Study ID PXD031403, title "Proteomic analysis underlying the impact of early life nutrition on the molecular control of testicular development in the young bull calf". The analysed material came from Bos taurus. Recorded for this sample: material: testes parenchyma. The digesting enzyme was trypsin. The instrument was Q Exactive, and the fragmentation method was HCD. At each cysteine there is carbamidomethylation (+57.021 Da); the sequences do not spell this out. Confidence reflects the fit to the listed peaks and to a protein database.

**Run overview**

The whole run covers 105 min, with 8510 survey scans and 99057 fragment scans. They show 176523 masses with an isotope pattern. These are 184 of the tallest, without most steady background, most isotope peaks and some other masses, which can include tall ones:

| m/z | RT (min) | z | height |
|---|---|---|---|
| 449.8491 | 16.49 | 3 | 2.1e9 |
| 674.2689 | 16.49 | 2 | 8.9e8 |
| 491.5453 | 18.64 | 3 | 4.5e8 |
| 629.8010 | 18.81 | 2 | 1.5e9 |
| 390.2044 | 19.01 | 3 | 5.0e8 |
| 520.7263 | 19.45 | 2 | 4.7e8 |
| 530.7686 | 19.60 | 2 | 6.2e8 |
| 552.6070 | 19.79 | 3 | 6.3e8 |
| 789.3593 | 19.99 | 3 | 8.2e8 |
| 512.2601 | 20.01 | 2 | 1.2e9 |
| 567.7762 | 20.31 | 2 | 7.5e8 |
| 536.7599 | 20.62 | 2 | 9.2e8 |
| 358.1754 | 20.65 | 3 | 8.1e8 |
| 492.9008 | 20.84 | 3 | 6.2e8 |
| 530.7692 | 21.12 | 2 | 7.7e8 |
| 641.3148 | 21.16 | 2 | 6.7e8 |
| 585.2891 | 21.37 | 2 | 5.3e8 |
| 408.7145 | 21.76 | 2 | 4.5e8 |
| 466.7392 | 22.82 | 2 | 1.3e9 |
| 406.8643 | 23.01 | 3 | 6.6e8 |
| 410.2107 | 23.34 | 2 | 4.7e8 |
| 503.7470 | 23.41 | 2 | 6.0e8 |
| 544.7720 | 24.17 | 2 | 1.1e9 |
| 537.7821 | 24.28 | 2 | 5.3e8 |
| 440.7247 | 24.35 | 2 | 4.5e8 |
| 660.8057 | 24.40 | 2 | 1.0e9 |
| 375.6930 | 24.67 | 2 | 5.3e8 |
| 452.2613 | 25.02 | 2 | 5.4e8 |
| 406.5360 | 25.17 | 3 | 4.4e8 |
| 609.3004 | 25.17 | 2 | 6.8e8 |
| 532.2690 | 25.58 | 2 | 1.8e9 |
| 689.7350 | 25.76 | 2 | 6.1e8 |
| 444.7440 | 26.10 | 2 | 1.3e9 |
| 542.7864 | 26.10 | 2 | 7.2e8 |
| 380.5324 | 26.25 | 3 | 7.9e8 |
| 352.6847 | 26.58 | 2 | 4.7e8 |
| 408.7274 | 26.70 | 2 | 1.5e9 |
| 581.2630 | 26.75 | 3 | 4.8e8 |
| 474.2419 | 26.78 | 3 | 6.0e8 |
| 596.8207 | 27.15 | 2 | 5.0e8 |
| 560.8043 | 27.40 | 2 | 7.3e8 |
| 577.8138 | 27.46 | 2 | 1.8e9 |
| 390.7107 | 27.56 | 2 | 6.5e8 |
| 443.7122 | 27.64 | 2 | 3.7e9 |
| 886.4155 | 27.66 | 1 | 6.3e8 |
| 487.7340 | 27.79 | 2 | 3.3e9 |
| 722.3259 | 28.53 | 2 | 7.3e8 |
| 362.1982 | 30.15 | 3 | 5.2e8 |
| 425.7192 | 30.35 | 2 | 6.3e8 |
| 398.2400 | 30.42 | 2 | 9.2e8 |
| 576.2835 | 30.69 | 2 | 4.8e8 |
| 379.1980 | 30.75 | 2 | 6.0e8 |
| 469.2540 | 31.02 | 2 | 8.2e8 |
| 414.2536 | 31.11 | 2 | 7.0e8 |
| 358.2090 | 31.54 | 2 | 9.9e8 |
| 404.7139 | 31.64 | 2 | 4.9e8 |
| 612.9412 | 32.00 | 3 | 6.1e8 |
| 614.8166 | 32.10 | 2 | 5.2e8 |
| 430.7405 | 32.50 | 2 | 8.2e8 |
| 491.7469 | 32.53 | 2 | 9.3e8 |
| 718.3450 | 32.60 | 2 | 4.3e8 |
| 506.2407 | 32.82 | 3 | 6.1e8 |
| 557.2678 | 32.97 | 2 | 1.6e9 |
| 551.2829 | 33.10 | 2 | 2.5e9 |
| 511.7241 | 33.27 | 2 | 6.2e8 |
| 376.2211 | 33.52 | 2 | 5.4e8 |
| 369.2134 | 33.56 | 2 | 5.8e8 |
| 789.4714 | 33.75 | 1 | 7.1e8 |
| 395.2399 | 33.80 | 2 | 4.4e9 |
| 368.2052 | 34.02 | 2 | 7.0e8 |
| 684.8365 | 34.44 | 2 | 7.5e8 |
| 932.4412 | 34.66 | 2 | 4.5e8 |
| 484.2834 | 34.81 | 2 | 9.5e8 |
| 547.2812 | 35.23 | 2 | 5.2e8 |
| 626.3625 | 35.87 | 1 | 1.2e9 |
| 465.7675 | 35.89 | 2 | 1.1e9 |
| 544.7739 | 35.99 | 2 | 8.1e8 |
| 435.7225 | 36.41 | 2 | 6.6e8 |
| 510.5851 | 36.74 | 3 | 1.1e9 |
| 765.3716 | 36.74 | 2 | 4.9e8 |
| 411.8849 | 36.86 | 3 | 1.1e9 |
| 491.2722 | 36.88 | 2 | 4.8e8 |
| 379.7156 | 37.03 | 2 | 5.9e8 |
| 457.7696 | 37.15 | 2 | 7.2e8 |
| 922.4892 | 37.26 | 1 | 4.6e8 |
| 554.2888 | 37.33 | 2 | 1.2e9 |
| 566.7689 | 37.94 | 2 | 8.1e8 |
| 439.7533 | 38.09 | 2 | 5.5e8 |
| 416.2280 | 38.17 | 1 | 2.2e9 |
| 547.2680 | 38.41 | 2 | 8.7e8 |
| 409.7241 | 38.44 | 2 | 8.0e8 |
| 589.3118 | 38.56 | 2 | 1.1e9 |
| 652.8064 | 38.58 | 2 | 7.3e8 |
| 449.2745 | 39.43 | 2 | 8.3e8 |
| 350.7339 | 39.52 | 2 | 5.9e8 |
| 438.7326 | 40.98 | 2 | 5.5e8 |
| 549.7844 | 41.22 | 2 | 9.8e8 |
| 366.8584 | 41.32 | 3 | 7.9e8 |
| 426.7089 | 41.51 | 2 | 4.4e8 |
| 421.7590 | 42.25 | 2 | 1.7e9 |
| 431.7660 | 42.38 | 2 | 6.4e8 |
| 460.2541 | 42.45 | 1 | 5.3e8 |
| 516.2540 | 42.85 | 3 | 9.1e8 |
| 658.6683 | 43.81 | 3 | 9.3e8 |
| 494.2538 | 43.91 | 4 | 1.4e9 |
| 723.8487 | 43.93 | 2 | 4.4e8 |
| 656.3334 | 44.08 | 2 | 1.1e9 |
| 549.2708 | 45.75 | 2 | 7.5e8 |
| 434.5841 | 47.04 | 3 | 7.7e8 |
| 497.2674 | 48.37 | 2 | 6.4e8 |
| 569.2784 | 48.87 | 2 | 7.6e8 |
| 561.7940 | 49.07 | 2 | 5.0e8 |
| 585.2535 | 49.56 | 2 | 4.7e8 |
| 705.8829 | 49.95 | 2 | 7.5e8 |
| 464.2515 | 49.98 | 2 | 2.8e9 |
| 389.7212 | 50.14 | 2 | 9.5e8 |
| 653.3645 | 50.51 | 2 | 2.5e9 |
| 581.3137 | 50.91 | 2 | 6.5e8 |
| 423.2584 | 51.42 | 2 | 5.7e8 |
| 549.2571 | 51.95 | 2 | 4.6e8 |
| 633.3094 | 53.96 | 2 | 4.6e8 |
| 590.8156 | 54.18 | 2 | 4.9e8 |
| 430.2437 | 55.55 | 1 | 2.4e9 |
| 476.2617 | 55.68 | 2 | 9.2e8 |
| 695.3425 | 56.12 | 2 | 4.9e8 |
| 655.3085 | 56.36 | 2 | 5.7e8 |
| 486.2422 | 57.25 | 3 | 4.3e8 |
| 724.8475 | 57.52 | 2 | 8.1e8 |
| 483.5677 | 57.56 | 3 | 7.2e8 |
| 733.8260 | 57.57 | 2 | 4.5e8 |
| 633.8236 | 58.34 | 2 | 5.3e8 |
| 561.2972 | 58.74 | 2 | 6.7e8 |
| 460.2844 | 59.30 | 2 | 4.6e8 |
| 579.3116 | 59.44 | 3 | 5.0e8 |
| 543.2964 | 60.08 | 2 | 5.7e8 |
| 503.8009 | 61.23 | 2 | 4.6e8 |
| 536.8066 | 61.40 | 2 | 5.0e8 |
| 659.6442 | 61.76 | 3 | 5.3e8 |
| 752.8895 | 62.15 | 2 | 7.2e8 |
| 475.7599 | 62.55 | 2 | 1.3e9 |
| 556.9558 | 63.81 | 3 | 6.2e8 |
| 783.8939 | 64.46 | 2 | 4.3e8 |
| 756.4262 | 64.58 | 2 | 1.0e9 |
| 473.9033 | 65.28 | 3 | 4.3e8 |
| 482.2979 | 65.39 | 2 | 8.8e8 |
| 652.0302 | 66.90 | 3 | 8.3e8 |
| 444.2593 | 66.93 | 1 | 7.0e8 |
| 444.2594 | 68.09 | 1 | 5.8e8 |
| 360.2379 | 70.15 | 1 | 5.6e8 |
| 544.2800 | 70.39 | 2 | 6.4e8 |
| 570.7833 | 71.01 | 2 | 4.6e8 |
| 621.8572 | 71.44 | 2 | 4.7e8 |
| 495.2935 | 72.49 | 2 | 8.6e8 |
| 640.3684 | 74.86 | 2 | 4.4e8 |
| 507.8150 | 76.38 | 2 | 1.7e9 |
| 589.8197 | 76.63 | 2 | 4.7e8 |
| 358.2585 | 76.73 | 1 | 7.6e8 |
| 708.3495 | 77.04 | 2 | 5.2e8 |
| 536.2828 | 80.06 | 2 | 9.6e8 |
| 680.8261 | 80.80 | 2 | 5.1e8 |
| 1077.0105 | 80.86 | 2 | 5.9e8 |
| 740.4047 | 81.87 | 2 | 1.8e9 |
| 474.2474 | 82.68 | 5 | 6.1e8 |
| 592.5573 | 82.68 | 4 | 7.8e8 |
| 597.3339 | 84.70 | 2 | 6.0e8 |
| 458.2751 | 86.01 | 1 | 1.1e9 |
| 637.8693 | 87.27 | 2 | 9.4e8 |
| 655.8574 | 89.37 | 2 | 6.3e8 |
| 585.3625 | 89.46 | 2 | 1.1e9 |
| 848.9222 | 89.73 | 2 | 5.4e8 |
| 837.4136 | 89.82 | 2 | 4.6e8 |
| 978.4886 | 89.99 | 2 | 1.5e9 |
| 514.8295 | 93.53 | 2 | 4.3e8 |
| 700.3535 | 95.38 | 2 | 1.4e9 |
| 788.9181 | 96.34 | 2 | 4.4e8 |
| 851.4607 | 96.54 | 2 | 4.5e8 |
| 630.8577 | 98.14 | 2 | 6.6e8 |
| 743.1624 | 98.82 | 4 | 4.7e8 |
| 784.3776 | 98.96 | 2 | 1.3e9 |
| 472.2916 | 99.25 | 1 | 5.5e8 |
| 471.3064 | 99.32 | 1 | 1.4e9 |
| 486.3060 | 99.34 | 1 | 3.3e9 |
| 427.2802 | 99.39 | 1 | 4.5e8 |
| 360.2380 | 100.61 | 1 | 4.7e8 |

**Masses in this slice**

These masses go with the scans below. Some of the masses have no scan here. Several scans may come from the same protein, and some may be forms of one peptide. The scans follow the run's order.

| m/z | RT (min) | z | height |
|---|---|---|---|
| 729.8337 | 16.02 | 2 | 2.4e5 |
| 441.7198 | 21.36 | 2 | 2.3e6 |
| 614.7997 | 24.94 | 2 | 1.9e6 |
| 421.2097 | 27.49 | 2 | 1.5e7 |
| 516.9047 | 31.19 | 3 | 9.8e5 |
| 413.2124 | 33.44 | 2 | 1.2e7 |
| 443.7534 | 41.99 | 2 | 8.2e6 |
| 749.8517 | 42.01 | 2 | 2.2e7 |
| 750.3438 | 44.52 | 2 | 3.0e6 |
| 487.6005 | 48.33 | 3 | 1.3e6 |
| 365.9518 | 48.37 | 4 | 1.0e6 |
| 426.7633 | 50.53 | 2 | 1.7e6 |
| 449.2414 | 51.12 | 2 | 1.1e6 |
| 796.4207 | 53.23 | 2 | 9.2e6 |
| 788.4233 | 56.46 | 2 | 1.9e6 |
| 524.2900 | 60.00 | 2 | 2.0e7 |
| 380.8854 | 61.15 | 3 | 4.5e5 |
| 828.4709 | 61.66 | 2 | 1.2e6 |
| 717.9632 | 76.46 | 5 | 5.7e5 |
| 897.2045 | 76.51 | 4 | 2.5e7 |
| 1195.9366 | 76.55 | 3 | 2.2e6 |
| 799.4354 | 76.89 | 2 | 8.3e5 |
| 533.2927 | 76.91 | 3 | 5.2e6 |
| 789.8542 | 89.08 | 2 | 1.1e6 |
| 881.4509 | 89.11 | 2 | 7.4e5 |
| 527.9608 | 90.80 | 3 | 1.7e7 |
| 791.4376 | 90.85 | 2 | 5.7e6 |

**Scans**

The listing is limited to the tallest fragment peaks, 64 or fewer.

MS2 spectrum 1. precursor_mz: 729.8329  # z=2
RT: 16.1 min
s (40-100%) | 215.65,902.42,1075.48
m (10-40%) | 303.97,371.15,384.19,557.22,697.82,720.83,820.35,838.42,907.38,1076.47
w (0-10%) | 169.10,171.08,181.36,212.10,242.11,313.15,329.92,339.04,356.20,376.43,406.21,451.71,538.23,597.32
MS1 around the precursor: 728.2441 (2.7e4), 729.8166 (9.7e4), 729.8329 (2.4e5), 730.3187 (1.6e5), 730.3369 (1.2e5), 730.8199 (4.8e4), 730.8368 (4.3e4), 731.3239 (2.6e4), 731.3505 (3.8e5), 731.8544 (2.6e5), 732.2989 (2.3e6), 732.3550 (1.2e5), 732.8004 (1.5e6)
Putative peptide: GP(+15.99)AAEDEEAGQGRR
Confidence: toss-up, 40%
Fragment annotation: b2 = 171.08 | b3 = 242.11 | b4 = 313.15 | b6 = 557.22 | p-H2O++ = 720.83

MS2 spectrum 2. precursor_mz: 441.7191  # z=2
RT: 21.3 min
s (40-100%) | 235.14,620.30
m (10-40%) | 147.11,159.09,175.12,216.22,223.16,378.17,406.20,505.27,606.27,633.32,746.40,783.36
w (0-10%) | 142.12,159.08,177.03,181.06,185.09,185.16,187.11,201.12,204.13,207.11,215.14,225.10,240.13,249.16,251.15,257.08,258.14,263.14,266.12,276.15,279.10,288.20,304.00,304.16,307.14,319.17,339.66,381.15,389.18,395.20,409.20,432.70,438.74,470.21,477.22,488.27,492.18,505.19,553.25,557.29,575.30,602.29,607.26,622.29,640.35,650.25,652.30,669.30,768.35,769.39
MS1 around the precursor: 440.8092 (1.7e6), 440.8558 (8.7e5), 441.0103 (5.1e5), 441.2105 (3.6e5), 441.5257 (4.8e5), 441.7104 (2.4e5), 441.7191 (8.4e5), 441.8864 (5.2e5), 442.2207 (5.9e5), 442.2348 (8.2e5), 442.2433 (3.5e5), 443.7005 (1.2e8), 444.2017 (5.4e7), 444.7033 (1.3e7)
Putative peptide: VYDVSSGR
Confidence: near certain, 99%
Fragment annotation: y1 = 175.12 | internal-VS = 187.11 | a2 = 235.14 | b2 = 263.14 | internal-YD = 279.10 | y3 = 319.17 | b3 = 378.17 | y4 = 406.20 | y5 = 505.27 | y6-H2O = 602.29 | y6 = 620.30 | y7 = 783.36

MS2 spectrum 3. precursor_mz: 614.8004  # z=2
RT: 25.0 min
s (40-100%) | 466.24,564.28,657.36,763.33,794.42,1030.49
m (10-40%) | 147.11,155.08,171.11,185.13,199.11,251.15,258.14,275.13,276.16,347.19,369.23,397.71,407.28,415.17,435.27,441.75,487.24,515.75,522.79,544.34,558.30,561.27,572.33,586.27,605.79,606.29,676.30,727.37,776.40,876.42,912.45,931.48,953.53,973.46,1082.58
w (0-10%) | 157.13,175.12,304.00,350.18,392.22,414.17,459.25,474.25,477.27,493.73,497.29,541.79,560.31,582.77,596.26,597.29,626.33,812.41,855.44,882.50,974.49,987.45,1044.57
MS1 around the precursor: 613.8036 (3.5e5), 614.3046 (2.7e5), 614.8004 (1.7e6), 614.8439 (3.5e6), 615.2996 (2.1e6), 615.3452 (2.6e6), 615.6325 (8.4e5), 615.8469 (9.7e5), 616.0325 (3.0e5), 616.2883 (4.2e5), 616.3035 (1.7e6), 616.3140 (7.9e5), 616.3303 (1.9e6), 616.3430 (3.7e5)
Putative peptide: TPGPLSDSGNRQ
Confidence: near certain, 99%
Fragment annotation: a2 = 171.11 | b2 = 199.11 | y4 = 474.25 | y9++ = 487.24 | y10++ = 515.75 | y5 = 561.27 | y11++ = 564.28 | p-H2O++ = 605.79 | p-NH3++ = 606.29 | y6 = 676.30 | y7 = 763.33 | y8 = 876.42 | y9 = 973.46 | y10 = 1030.49

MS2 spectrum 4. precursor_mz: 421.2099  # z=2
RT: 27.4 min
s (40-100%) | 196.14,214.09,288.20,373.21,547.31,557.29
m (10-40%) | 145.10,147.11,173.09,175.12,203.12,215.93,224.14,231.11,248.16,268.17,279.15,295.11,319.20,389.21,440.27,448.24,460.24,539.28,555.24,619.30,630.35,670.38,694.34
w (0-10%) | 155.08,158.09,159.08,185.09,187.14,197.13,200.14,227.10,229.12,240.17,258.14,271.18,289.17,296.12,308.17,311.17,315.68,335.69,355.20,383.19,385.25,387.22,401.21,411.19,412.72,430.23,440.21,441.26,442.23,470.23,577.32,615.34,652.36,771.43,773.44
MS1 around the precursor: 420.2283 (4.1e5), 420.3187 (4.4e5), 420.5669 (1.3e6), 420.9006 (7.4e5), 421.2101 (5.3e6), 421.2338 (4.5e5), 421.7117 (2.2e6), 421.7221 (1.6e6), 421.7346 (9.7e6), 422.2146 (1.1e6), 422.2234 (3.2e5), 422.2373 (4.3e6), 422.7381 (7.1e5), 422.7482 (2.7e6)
Putative peptide: FM(+15.99)VEATK
Confidence: near certain, 99%
Fragment annotation: y1 = 147.11 | b2-CH4SO = 231.11 | y2 = 248.16 | b2 = 295.11 | y3 = 319.20 | p-CH4SO++ = 389.21 | y4-H2O = 430.23 | y4 = 448.24 | y5 = 547.31 | y6-CH4SO = 630.35 | y6 = 694.34

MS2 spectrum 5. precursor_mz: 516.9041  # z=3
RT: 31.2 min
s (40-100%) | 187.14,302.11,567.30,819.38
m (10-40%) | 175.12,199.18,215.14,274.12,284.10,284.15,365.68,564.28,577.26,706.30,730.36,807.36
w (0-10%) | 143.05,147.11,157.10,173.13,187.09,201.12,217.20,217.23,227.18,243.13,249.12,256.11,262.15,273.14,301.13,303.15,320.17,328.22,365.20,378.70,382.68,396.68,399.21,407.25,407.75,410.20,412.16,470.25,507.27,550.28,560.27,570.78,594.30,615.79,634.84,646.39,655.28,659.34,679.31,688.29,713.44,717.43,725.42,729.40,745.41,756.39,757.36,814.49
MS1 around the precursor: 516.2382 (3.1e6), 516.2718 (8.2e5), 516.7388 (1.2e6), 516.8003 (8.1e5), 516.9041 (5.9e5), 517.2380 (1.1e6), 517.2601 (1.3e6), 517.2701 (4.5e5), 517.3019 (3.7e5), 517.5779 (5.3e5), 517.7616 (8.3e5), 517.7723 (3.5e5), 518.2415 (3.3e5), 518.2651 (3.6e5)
Putative peptide: HYEPGAHYSGFAGR
Confidence: very likely, 90%
Fragment annotation: y1 = 175.12 | a2 = 273.14 | b2 = 301.13 | b7++ = 396.68 | b3-H2O = 412.16 | y5 = 507.27 | y11++ = 560.27 | y6 = 594.30 | y12-H2O++ = 615.79 | b6 = 655.28 | y7 = 757.36
Likely also present: DWYPAHSR, 2+, precursor 516.24. Ions: y2 = 262.15 | b2 = 302.11 | y3 = 399.21 | y4 = 470.25 | y5 = 567.30 | y6 = 730.36

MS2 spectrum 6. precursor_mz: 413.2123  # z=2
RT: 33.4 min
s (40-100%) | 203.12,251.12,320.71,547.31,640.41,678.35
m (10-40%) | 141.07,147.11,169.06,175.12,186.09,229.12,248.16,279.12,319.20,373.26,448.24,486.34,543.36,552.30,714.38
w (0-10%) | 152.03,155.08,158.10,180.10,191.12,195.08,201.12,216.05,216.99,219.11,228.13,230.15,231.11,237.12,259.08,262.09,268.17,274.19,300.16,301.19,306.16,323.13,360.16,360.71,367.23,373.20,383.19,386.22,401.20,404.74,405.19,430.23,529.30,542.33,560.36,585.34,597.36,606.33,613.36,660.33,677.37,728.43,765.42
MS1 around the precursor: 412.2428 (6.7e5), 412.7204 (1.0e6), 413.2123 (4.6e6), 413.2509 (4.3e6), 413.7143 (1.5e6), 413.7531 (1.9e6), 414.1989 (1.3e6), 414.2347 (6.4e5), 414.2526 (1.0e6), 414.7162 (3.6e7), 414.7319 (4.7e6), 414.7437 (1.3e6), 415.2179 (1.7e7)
Against scan 4, this peptide measures about 16.00 Da lighter. Shared peaks include that scan's y1, y2, y3, y4 and y5. Moved by the same mass: that scan's b2 to 279.12, y6 to 678.35.
Putative peptide: FMVEATK
Confidence: near certain, 99%
Fragment annotation: y1 = 147.11 | y2-H2O = 230.15 | y2 = 248.16 | a2 = 251.12 | b2 = 279.12 | internal-VEA = 300.16 | y3-H2O = 301.19 | y3 = 319.20 | internal-MVE = 360.16 | internal-VEAT = 401.20 | y4-H2O = 430.23 | y4 = 448.24 | y5-H2O = 529.30 | y5 = 547.31 | y6-H2O = 660.33 | y6 = 678.35

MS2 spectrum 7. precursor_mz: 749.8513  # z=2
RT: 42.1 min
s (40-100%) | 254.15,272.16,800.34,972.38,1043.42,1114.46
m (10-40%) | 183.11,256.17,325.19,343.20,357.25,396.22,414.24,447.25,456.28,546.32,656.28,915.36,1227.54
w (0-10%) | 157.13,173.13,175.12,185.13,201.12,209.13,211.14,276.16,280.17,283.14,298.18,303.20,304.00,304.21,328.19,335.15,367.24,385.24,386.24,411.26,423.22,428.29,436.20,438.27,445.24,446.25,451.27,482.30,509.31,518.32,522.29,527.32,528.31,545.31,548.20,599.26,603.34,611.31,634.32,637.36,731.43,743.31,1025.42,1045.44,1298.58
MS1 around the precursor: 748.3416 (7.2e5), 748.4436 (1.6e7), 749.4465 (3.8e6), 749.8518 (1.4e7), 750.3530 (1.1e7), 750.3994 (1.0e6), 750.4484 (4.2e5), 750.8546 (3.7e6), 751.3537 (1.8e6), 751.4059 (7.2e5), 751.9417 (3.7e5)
Putative peptide: LSALAAGDGSGYTCR
Confidence: near certain, 99%
Fragment annotation: internal-AL-CO = 157.13 | a2 = 173.13 | y1 = 175.12 | b2-H2O = 183.11 | internal-AL = 185.13 | b2 = 201.12 | b3-H2O = 254.15 | internal-ALA = 256.17 | b3 = 272.16 | y2 = 335.15 | internal-SALA = 343.20 | a4 = 357.25 | b4-H2O = 367.24 | b4 = 385.24 | a5 = 428.29 | y3 = 436.20 | b5-H2O = 438.27 | b5 = 456.28 | b6-H2O = 509.31 | b6 = 527.32 | y4 = 599.26 | y5 = 656.28 | y6 = 743.31 | y7 = 800.34 | y8 = 915.36 | y9 = 972.38 | y10-H2O = 1025.42 | y10 = 1043.42 | y11 = 1114.46 | y12 = 1227.54 | y13 = 1298.58

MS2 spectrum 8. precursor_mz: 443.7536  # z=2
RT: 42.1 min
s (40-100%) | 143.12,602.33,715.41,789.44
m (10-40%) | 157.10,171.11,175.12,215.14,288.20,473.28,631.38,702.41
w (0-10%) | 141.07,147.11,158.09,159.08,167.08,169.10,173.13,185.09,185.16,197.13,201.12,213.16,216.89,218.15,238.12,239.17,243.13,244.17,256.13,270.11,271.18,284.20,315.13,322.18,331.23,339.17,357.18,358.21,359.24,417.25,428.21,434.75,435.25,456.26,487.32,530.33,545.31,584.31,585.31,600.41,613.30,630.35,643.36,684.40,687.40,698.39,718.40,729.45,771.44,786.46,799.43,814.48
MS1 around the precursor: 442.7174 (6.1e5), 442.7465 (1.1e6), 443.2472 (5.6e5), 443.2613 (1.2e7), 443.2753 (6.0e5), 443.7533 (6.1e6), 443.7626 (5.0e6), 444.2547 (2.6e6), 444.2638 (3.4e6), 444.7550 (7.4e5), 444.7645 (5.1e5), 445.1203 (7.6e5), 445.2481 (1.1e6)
Putative peptide: PSATLELR
Confidence: near certain, 99%
Fragment annotation: a2 = 157.10 | y1-NH3 = 158.09 | b2-H2O = 167.08 | y1 = 175.12 | b2 = 185.09 | b3-H2O = 238.12 | b3 = 256.13 | y2-NH3 = 271.18 | y2 = 288.20 | b4-H2O = 339.17 | b4 = 357.18 | y3 = 417.25 | p-H2O++ = 434.75 | y4 = 530.33 | y5 = 631.38 | y6-H2O = 684.40 | y6 = 702.41 | y7-H2O = 771.44 | y7 = 789.44

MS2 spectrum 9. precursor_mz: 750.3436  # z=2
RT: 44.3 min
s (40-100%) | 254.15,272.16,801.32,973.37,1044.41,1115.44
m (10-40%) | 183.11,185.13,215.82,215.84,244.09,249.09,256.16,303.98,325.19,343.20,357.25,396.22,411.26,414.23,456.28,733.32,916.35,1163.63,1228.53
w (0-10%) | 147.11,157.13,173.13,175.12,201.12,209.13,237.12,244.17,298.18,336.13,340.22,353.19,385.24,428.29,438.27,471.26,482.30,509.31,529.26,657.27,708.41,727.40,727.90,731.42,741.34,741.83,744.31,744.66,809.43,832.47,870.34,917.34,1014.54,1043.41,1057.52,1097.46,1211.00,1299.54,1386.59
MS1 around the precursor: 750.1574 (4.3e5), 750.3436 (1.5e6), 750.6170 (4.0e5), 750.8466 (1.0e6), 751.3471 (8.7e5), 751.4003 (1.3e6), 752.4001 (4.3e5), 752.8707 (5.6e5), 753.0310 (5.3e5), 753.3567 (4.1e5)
Putative peptide: unknown

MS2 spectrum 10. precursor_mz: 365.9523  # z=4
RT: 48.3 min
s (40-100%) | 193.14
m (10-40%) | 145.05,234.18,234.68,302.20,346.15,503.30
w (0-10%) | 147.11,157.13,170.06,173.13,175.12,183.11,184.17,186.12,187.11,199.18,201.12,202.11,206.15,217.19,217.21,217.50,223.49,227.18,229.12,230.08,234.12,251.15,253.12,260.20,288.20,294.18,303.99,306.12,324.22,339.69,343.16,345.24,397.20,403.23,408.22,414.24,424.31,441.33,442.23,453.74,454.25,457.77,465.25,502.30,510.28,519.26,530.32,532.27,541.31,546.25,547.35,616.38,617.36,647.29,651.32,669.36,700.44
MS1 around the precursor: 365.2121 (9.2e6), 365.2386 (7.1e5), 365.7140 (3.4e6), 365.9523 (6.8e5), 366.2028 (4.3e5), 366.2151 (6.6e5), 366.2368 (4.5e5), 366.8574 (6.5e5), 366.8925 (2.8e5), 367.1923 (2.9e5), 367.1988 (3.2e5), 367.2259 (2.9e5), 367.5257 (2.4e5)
Putative peptide: LDNVLLDHSGHIK
Confidence: very likely, 90%
Fragment annotation: y1 = 147.11 | a2 = 201.12 | b2 = 229.12 | y2 = 260.20 | y6++ = 339.69 | b3 = 343.16 | y7++ = 397.20 | a4 = 414.24 | b4 = 442.23 | y8++ = 453.74 | y9++ = 510.28 | y5 = 541.31

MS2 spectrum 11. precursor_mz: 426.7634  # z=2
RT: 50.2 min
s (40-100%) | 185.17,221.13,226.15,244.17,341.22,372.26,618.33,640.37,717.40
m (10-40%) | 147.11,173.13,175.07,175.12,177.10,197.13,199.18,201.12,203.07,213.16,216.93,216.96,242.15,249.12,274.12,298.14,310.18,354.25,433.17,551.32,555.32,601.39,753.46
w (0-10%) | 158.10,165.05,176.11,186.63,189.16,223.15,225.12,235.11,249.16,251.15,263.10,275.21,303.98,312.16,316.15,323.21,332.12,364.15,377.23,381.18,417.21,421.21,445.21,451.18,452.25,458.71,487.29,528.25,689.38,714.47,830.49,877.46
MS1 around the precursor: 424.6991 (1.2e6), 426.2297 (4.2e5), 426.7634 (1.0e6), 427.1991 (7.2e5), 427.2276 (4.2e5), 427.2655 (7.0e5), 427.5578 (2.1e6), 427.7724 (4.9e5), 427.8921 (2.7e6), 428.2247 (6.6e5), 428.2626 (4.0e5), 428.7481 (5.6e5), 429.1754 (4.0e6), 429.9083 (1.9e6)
Putative peptide: VLGIEPPK
Confidence: very likely, 90%
Alternative assignments: LVGLEPPK (long shot, 10%)
Fragment annotation, assuming the first: y1 = 147.11 | a2 = 185.17 | b2 = 213.16 | y2-H2O = 226.15 | y2 = 244.17 | y3-H2O = 323.21 | y3 = 341.22 | y7++ = 377.23 | y4-H2O = 452.25 | y6 = 640.37
Likely also present: TFDSIVMDPKK, 3+, precursor 427.56. Ions: b2 = 249.12 | y2 = 275.21 | b3 = 364.15 | y3 = 372.26 | b4 = 451.18 | y4 = 487.29 | y5 = 618.33 | y6 = 717.40

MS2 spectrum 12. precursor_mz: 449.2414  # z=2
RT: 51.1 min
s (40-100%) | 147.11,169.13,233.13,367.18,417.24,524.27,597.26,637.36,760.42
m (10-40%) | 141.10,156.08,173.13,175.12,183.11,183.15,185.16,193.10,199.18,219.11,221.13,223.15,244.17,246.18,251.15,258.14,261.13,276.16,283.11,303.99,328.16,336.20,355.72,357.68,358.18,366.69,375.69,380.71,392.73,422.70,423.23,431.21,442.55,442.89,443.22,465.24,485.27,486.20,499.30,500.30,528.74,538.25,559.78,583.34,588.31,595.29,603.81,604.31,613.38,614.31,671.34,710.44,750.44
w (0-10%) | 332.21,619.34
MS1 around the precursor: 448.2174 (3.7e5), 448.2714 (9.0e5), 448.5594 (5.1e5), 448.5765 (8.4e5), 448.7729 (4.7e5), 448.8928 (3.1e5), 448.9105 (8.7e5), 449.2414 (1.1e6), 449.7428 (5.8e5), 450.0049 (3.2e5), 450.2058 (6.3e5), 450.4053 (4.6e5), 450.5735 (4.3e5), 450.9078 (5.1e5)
Putative peptide: M(+15.99)ILTFEK
Confidence: near certain, 99%
Fragment annotation: y1 = 147.11 | a2 = 233.13 | y2-H2O = 258.14 | b2 = 261.13 | y2 = 276.16 | p-CH4SO++ = 417.24 | y3 = 423.23 | y4 = 524.27 | b5-H2O = 604.31 | y5-H2O = 619.34 | y5 = 637.36 | y6 = 750.44

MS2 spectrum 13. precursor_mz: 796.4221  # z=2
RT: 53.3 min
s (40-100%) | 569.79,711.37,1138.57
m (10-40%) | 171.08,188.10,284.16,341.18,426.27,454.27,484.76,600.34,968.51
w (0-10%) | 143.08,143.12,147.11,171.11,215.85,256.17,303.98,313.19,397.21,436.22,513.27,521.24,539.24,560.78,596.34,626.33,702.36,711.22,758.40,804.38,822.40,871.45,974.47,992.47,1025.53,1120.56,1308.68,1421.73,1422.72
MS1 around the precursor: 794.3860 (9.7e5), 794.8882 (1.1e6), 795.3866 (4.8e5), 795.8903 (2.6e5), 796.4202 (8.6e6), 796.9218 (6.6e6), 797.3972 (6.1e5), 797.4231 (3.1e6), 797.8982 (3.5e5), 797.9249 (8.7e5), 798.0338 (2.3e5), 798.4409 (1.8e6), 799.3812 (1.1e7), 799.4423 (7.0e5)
Putative peptide: GIP(+15.99)GLP(+15.99)GPP(+15.99)GTP(+15.99)GPSVK
Confidence: likely, 70%
Fragment annotation: internal-P(+15.99)G-CO = 143.08 | a2 = 143.12 | y1 = 147.11 | internal-P(+15.99)G = 171.08 | b2 = 171.11 | a3 = 256.17 | b3 = 284.16 | a4 = 313.19 | b4 = 341.18 | internal-P(+15.99)GLP(+15.99) = 397.21 | y10++ = 484.76 | y11++ = 513.27 | y12-H2O++ = 560.78 | y12++ = 569.79 | y6 = 600.34 | y13++ = 626.33 | y15-H2O++ = 702.36 | y15++ = 711.37 | y8 = 758.40 | y9 = 871.45 | y10 = 968.51 | y11 = 1025.53 | y12-H2O = 1120.56 | y12 = 1138.57 | y14 = 1308.68 | y15 = 1421.73

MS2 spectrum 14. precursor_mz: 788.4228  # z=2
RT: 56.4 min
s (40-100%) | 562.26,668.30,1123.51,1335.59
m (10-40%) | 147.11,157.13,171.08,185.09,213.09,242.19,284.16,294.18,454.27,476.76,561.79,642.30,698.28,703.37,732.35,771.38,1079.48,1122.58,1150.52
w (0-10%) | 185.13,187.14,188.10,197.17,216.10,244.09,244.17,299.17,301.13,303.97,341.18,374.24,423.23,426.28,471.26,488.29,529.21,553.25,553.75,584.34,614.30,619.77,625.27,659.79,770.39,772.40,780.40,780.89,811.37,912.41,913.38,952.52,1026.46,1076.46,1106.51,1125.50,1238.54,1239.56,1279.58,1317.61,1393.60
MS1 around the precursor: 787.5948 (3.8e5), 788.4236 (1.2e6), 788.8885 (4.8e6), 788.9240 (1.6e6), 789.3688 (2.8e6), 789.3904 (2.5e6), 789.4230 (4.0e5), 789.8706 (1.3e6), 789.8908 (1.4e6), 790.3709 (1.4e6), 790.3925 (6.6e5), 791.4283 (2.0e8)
Putative peptide: GIP(+15.99)GLP(+15.99)GPP(+15.99)GTPGPSVK
Confidence: long shot, 35%
Fragment annotation: y1 = 147.11 | b3 = 284.16 | b4 = 341.18 | b5 = 454.27 | y10++ = 476.76 | y12++ = 561.79 | y6 = 584.34 | y15++ = 703.37 | y10 = 952.52 | y12 = 1122.58

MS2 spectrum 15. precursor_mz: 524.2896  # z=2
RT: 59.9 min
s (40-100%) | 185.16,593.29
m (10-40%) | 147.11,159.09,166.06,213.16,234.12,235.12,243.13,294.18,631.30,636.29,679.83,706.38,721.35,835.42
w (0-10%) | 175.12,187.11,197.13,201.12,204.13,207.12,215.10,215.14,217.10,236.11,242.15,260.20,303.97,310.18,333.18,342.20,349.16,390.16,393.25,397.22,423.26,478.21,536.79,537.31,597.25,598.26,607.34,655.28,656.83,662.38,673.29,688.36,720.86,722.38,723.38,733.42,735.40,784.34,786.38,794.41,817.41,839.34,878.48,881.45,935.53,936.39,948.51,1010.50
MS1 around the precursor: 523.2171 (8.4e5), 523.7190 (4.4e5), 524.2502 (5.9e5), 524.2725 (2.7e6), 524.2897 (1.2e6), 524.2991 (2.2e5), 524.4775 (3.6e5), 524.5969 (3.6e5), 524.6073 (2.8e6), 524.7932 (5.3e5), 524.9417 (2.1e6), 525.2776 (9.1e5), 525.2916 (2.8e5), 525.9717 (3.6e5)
Putative peptide: VLELPYEGK
Confidence: near certain, 99%
Fragment annotation: y1 = 147.11 | a2 = 185.16 | y2-NH3 = 187.11 | y2 = 204.13 | b2 = 213.16 | internal-LE-CO = 215.14 | internal-LE = 243.13 | y3 = 333.18 | b3 = 342.20 | internal-PYE = 390.16 | y5 = 593.29 | y6-H2O = 688.36 | y6 = 706.38 | y7-H2O = 817.41 | y7 = 835.42 | y8 = 948.51

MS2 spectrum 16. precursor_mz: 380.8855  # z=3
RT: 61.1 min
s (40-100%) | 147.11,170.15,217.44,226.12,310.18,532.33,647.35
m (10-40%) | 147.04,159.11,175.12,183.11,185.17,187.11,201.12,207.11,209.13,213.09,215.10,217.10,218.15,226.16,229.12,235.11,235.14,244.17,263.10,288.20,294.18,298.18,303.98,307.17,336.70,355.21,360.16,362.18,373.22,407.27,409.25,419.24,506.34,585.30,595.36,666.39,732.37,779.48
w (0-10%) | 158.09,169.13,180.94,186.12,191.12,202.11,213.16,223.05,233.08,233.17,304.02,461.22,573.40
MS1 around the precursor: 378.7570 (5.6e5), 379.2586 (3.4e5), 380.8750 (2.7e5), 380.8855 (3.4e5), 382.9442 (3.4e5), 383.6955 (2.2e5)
Putative peptide: FDVLAPHLTK
Confidence: likely, 75%
Fragment annotation: y1 = 147.11 | a2 = 235.11 | b2 = 263.10 | y5++ = 298.18 | y5 = 595.36 | y6 = 666.39 | y7 = 779.48

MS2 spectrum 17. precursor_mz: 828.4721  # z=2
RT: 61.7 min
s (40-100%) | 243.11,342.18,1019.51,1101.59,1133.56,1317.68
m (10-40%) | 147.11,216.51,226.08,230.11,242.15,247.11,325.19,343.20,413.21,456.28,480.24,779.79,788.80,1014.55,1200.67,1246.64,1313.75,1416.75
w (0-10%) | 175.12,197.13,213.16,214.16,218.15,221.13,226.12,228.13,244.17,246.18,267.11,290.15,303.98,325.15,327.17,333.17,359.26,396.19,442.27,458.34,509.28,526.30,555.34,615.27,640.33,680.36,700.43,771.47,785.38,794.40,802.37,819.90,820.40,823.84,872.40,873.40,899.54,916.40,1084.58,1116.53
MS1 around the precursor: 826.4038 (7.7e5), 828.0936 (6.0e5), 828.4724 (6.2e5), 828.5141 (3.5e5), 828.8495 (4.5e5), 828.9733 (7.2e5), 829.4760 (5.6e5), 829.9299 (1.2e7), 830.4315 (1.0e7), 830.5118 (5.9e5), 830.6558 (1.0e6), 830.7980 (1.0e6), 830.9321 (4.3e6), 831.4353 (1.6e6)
Putative peptide: ITQLVSDQANQVLVK
Confidence: near certain, 99%
Fragment annotation: y1 = 147.11 | b2-H2O = 197.13 | y2 = 246.18 | b3-H2O = 325.19 | internal-NQV = 342.18 | b3 = 343.20 | y3 = 359.26 | internal-ANQV = 413.21 | internal-TQLV = 442.27 | b4 = 456.28 | y4 = 458.34 | b5 = 555.34 | y6 = 700.43 | y7 = 771.47 | y8 = 899.54 | y9 = 1014.55 | y10-NH3 = 1084.58 | y10 = 1101.59 | y11 = 1200.67 | y12 = 1313.75

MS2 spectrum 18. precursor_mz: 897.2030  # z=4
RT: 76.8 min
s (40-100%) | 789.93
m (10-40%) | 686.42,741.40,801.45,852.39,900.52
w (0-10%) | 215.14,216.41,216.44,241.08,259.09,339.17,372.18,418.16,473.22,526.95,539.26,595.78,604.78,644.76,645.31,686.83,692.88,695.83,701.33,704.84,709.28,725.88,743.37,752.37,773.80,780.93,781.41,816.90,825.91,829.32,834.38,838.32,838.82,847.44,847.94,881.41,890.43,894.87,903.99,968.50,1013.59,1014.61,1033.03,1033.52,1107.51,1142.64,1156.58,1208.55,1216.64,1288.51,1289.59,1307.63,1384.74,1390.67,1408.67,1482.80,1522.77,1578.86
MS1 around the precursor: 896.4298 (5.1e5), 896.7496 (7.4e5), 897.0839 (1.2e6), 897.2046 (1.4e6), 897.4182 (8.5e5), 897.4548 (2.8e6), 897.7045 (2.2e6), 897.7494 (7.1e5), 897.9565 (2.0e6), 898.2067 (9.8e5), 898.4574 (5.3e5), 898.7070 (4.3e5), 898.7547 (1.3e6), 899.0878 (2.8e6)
Putative peptide: THAAGTPSEPSATVTIEELDPPPAPTLTVDRESAK
Confidence: very likely, 90%
Fragment annotation: internal-TI = 215.14 | internal-EE-H2O = 241.08 | internal-EE = 259.09 | internal-IEE = 372.18 | internal-TIEE = 473.22 | y15+++ = 526.95 | b6 = 539.26 | b13-H2O++ = 595.78 | b13++ = 604.78 | b14-H2O++ = 645.31 | y13++ = 692.88 | b15-H2O++ = 695.83 | b15++ = 704.84 | y14++ = 741.40 | b16-H2O++ = 752.37 | y15-H2O++ = 780.93 | y15-NH3++ = 781.41 | y15++ = 789.93 | b17-H2O++ = 816.90 | b17++ = 825.91 | b9-H2O = 834.38 | y16++ = 847.44 | y16++ isotope = 847.94 | b9 = 852.39 | b18-H2O++ = 881.41 | b18++ = 890.43 | y17++ = 903.99 | y18++ = 968.50 | y19++ = 1033.03 | y19++ isotope = 1033.52 | b12 = 1107.51 | b13 = 1208.55 | b14 = 1307.63 | y13 = 1384.74 | b15-H2O = 1390.67 | b15 = 1408.67 | y15 = 1578.86

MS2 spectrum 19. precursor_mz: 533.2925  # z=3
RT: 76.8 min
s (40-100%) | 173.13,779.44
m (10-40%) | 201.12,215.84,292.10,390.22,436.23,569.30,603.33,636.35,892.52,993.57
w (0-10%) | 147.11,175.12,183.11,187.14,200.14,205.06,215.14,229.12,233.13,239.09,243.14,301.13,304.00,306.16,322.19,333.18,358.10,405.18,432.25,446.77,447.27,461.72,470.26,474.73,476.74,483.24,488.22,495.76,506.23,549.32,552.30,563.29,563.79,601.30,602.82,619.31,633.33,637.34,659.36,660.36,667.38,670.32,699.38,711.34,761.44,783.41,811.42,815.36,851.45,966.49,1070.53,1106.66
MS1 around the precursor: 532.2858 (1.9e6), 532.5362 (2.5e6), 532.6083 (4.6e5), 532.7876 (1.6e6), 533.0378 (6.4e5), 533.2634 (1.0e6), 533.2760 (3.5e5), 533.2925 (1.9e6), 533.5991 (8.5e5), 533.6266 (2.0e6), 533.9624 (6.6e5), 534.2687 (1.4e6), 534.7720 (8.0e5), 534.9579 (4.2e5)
Putative peptide: SLSGM(+15.99)LTLPLHVGEK
Confidence: near certain, 99%
Fragment annotation: y1 = 147.11 | a2 = 173.13 | b2-H2O = 183.11 | internal-LT-CO = 187.14 | b2 = 201.12 | internal-GM(+15.99) = 205.06 | internal-LT = 215.14 | internal-SGM(+15.99) = 292.10 | y3 = 333.18 | y7++ = 390.22 | internal-LSGM(+15.99) = 405.18 | y4 = 432.25 | y8++ = 446.77 | internal-PLHV = 447.27 | y5 = 569.30 | internal-PLHVGE = 633.33 | y13-CH4SO++ = 667.38 | y13++ = 699.38 | y7-H2O = 761.44 | y7 = 779.44 | y8 = 892.52 | y9 = 993.57 | y10 = 1106.66
Likely also present: NLYHSEAFSINFR, 3+, precursor 533.26. Ions: y1 = 175.12 | y2 = 322.19 | y3 = 436.23 | y4 = 549.32 | y5 = 636.35 | y6 = 783.41 | y9 = 1070.53

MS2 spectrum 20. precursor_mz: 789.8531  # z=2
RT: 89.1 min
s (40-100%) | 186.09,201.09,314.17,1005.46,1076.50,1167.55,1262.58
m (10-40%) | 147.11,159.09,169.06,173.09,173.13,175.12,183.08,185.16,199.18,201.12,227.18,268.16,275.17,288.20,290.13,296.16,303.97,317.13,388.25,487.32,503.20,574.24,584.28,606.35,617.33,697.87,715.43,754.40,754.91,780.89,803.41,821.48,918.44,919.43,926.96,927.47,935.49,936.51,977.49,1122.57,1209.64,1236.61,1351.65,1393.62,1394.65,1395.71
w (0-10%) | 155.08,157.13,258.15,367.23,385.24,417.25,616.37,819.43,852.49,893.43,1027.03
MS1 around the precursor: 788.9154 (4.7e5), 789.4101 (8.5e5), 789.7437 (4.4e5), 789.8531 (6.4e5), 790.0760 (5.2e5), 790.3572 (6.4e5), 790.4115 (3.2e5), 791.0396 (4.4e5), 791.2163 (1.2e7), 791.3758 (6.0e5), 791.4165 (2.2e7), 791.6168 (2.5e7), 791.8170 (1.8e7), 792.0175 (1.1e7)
Putative peptide: GQMWASDWAEELR
Confidence: near certain, 99%
Fragment annotation: W immonium = 159.09 | b2-NH3 = 169.06 | y1 = 175.12 | b2 = 186.09 | y2 = 288.20 | b3 = 317.13 | y3 = 417.25 | b4 = 503.20 | b5 = 574.24 | y5 = 617.33 | y6 = 803.41 | y7 = 918.44 | y8 = 1005.46 | y9 = 1076.50 | y10 = 1262.58 | y11 = 1393.62
Likely also present: EAIVTSEELGQDLEHVEVLQK, 3+, precursor 789.41. Ions: y1 = 147.11 | b2 = 201.09 | y2 = 275.17 | b3 = 314.17 | y3 = 388.25 | y4 = 487.32 | y6 = 715.43 | y10 = 1209.64

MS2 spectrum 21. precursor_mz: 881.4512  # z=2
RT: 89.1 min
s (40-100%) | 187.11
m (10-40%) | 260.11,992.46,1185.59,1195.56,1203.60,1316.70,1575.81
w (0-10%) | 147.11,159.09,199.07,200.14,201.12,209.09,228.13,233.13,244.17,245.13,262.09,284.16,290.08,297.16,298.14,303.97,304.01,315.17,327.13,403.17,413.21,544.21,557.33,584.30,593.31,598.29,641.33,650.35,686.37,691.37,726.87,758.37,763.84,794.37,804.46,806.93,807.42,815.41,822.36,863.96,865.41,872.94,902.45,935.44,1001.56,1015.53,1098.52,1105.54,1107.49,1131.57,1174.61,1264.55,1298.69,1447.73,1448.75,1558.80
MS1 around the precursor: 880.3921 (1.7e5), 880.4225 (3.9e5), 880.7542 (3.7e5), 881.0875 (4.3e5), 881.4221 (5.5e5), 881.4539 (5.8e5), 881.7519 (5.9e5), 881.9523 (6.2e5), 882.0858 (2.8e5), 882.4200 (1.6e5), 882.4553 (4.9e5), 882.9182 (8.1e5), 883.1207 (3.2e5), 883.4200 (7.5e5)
Putative peptide: KLSEVEESISTLMQPA
Confidence: near certain, 99%
Fragment annotation: y2 = 187.11 | internal-LS = 201.12 | internal-LM = 245.13 | internal-MQ = 260.11 | y3-H2O = 297.16 | y3-NH3 = 298.14 | y3 = 315.17 | b5 = 557.33 | b11-H2O++ = 593.31 | b12-NH3++ = 650.35 | b6 = 686.37 | b7 = 815.41 | p-NH3++ = 872.94 | b8 = 902.45 | b9 = 1015.53 | b11-H2O = 1185.59 | b11 = 1203.60 | b12-H2O = 1298.69 | b12 = 1316.70 | b13 = 1447.73 | b14 = 1575.81

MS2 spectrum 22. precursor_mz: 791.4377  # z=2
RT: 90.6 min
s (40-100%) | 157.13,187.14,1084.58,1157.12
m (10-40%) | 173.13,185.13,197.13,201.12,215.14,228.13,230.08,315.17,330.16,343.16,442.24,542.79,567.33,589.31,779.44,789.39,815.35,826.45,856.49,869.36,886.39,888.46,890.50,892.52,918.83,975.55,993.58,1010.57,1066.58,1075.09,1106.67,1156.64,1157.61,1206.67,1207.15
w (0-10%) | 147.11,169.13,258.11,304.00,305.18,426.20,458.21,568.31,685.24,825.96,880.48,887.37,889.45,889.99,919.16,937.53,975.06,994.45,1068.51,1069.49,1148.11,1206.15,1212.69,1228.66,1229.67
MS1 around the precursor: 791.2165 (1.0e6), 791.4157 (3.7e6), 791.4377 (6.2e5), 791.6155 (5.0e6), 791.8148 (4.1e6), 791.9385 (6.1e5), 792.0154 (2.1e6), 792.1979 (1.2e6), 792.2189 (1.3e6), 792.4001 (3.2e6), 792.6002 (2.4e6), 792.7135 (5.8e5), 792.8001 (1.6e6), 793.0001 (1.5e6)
Compared with scan 19, the neutral mass is about 15.99 Da lighter. The peaks in common include scan 19's b2, y1, y7, y8, y9 and y10.
Putative peptide: SLSGMLTLPLHVGEK
Confidence: very likely, 90%
Fragment annotation: y1 = 147.11 | a2 = 173.13 | b2 = 201.12 | y3-H2O = 315.17 | b5-H2O = 458.21 | b6 = 589.31 | y7 = 779.44 | y8 = 892.52 | y9-H2O = 975.55 | y9 = 993.58 | y10 = 1106.67
Likely also present: AISNNEADAVTLDGGLVYEAGLKPNNLKPVVAEFHGTK, 5+, precursor 791.21. Ions: b2 = 185.13 | y3 = 305.18 | y7 = 789.39 | b8 = 815.35 | b9 = 886.39 | y8 = 888.46 | y10 = 1084.58

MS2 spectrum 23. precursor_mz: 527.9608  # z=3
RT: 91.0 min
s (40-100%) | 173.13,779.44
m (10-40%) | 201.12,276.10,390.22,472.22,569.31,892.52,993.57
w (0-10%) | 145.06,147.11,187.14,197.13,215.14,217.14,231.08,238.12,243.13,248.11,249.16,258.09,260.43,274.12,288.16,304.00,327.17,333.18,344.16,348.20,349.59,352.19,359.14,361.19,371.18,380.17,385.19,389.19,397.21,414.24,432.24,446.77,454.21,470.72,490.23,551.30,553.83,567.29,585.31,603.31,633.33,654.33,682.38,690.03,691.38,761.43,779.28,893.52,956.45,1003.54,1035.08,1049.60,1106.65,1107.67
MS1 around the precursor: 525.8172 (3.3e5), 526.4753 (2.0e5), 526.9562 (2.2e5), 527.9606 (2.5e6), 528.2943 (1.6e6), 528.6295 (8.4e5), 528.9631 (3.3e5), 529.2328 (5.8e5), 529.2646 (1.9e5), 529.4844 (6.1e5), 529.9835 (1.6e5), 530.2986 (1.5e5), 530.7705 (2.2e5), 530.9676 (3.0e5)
The same neutral mass as scan 22, at another charge and at about the same time. Recurring here: scan 22's b2, y1, y7, y8, y9 and y10.
Putative peptide: SLSGMLTLPLHVGEK
Confidence: near certain, 99%
Fragment annotation: internal-SG = 145.06 | y1 = 147.11 | a2 = 173.13 | internal-LT-CO = 187.14 | internal-LT-H2O = 197.13 | b2 = 201.12 | internal-LT = 215.14 | internal-SGM-H2O = 258.09 | internal-SGM = 276.10 | b3 = 288.16 | b4-H2O = 327.17 | y3 = 333.18 | internal-PLH = 348.20 | internal-LSGM = 389.19 | y7++ = 390.22 | y4-H2O = 414.24 | y4 = 432.24 | y8++ = 446.77 | y5-H2O = 551.30 | y10++ = 553.83 | y5 = 569.31 | internal-PLHVGE = 633.33 | y13++ = 691.38 | y7-H2O = 761.43 | y7 = 779.44 | y8 = 892.52 | y9 = 993.57 | y10 = 1106.65

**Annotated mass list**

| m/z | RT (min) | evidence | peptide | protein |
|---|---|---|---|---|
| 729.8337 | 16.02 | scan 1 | GP(+15.99)AAEDEEAGQGRR (only a guess) | MYO18A, if the peptide is right |
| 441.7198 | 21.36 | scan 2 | VYDVSSGR | CYB5D2 |
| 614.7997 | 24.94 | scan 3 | TPGPLSDSGNRQ | VPS26B |
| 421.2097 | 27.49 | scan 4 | FM(+15.99)VEATK | SERPINB1 |
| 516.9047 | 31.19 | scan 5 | HYEPGAHYSGFAGR | CYB5D2 |
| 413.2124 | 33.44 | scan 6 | FMVEATK | SERPINB1 |
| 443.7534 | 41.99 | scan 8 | PSATLELR | A1BG |
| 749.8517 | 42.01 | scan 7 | LSALAAGDGSGYTCR | A1BG |
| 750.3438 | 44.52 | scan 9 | unknown | - |
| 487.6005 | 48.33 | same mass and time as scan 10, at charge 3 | LDNVLLDHSGHIK | PRKCD |
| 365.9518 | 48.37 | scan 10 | LDNVLLDHSGHIK | PRKCD |
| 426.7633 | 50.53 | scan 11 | VLGIEPPK | C1S |
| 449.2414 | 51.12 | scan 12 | M(+15.99)ILTFEK | CTNNBL1 |
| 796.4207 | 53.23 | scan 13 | GIP(+15.99)GLP(+15.99)GPP(+15.99)GTP(+15.99)GPSVK (uncertain) | Protein HP-20 homolog (Q2KIT0), if the peptide is right |
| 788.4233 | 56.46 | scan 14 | GIP(+15.99)GLP(+15.99)GPP(+15.99)GTPGPSVK (only a guess) | Protein HP-20 homolog (Q2KIT0), if the peptide is right |
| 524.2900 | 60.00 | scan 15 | VLELPYEGK | SERPINB1 |
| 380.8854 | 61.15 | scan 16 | FDVLAPHLTK (uncertain) | MYO18A, if the peptide is right |
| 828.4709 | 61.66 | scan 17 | ITQLVSDQANQVLVK | KIF21A |
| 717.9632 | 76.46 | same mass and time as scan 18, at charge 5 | THAAGTPSEPSATVTIEELDPPPAPTLTVDRESAK | A1BG |
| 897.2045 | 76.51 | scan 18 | THAAGTPSEPSATVTIEELDPPPAPTLTVDRESAK | A1BG |
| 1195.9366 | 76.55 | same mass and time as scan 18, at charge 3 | THAAGTPSEPSATVTIEELDPPPAPTLTVDRESAK | A1BG |
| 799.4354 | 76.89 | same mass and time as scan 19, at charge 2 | SLSGM(+15.99)LTLPLHVGEK | Protein HP-20 homolog (Q2KIT0) |
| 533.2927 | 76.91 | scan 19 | SLSGM(+15.99)LTLPLHVGEK | Protein HP-20 homolog (Q2KIT0) |
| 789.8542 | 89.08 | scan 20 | GQMWASDWAEELR | ILVBL |
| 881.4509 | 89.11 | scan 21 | KLSEVEESISTLMQPA | COMMD1 |
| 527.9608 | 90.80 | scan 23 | SLSGMLTLPLHVGEK | Protein HP-20 homolog (Q2KIT0) |
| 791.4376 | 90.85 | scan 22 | SLSGMLTLPLHVGEK | Protein HP-20 homolog (Q2KIT0) |

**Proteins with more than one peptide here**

- Scans 2 and 5: 2 peptides of Membrane-associated progesterone receptor component 1 (CYB5D2, E1BLU0). These scans cover residues 63-70 and 72-85 of its 263 residues.
- Scans 4, 6 and 15: 2 peptides of Leukocyte elastase inhibitor (SERPINB1, Q1JPB0). These scans cover residues 174-180 and 215-223 of its 377 residues.
- Scans 7, 8 and 18: 3 peptides of Alpha-1B-glycoprotein (A1BG, Q2KJF1). These scans cover residues 189-223, 269-283 and 396-403 of its 503 residues.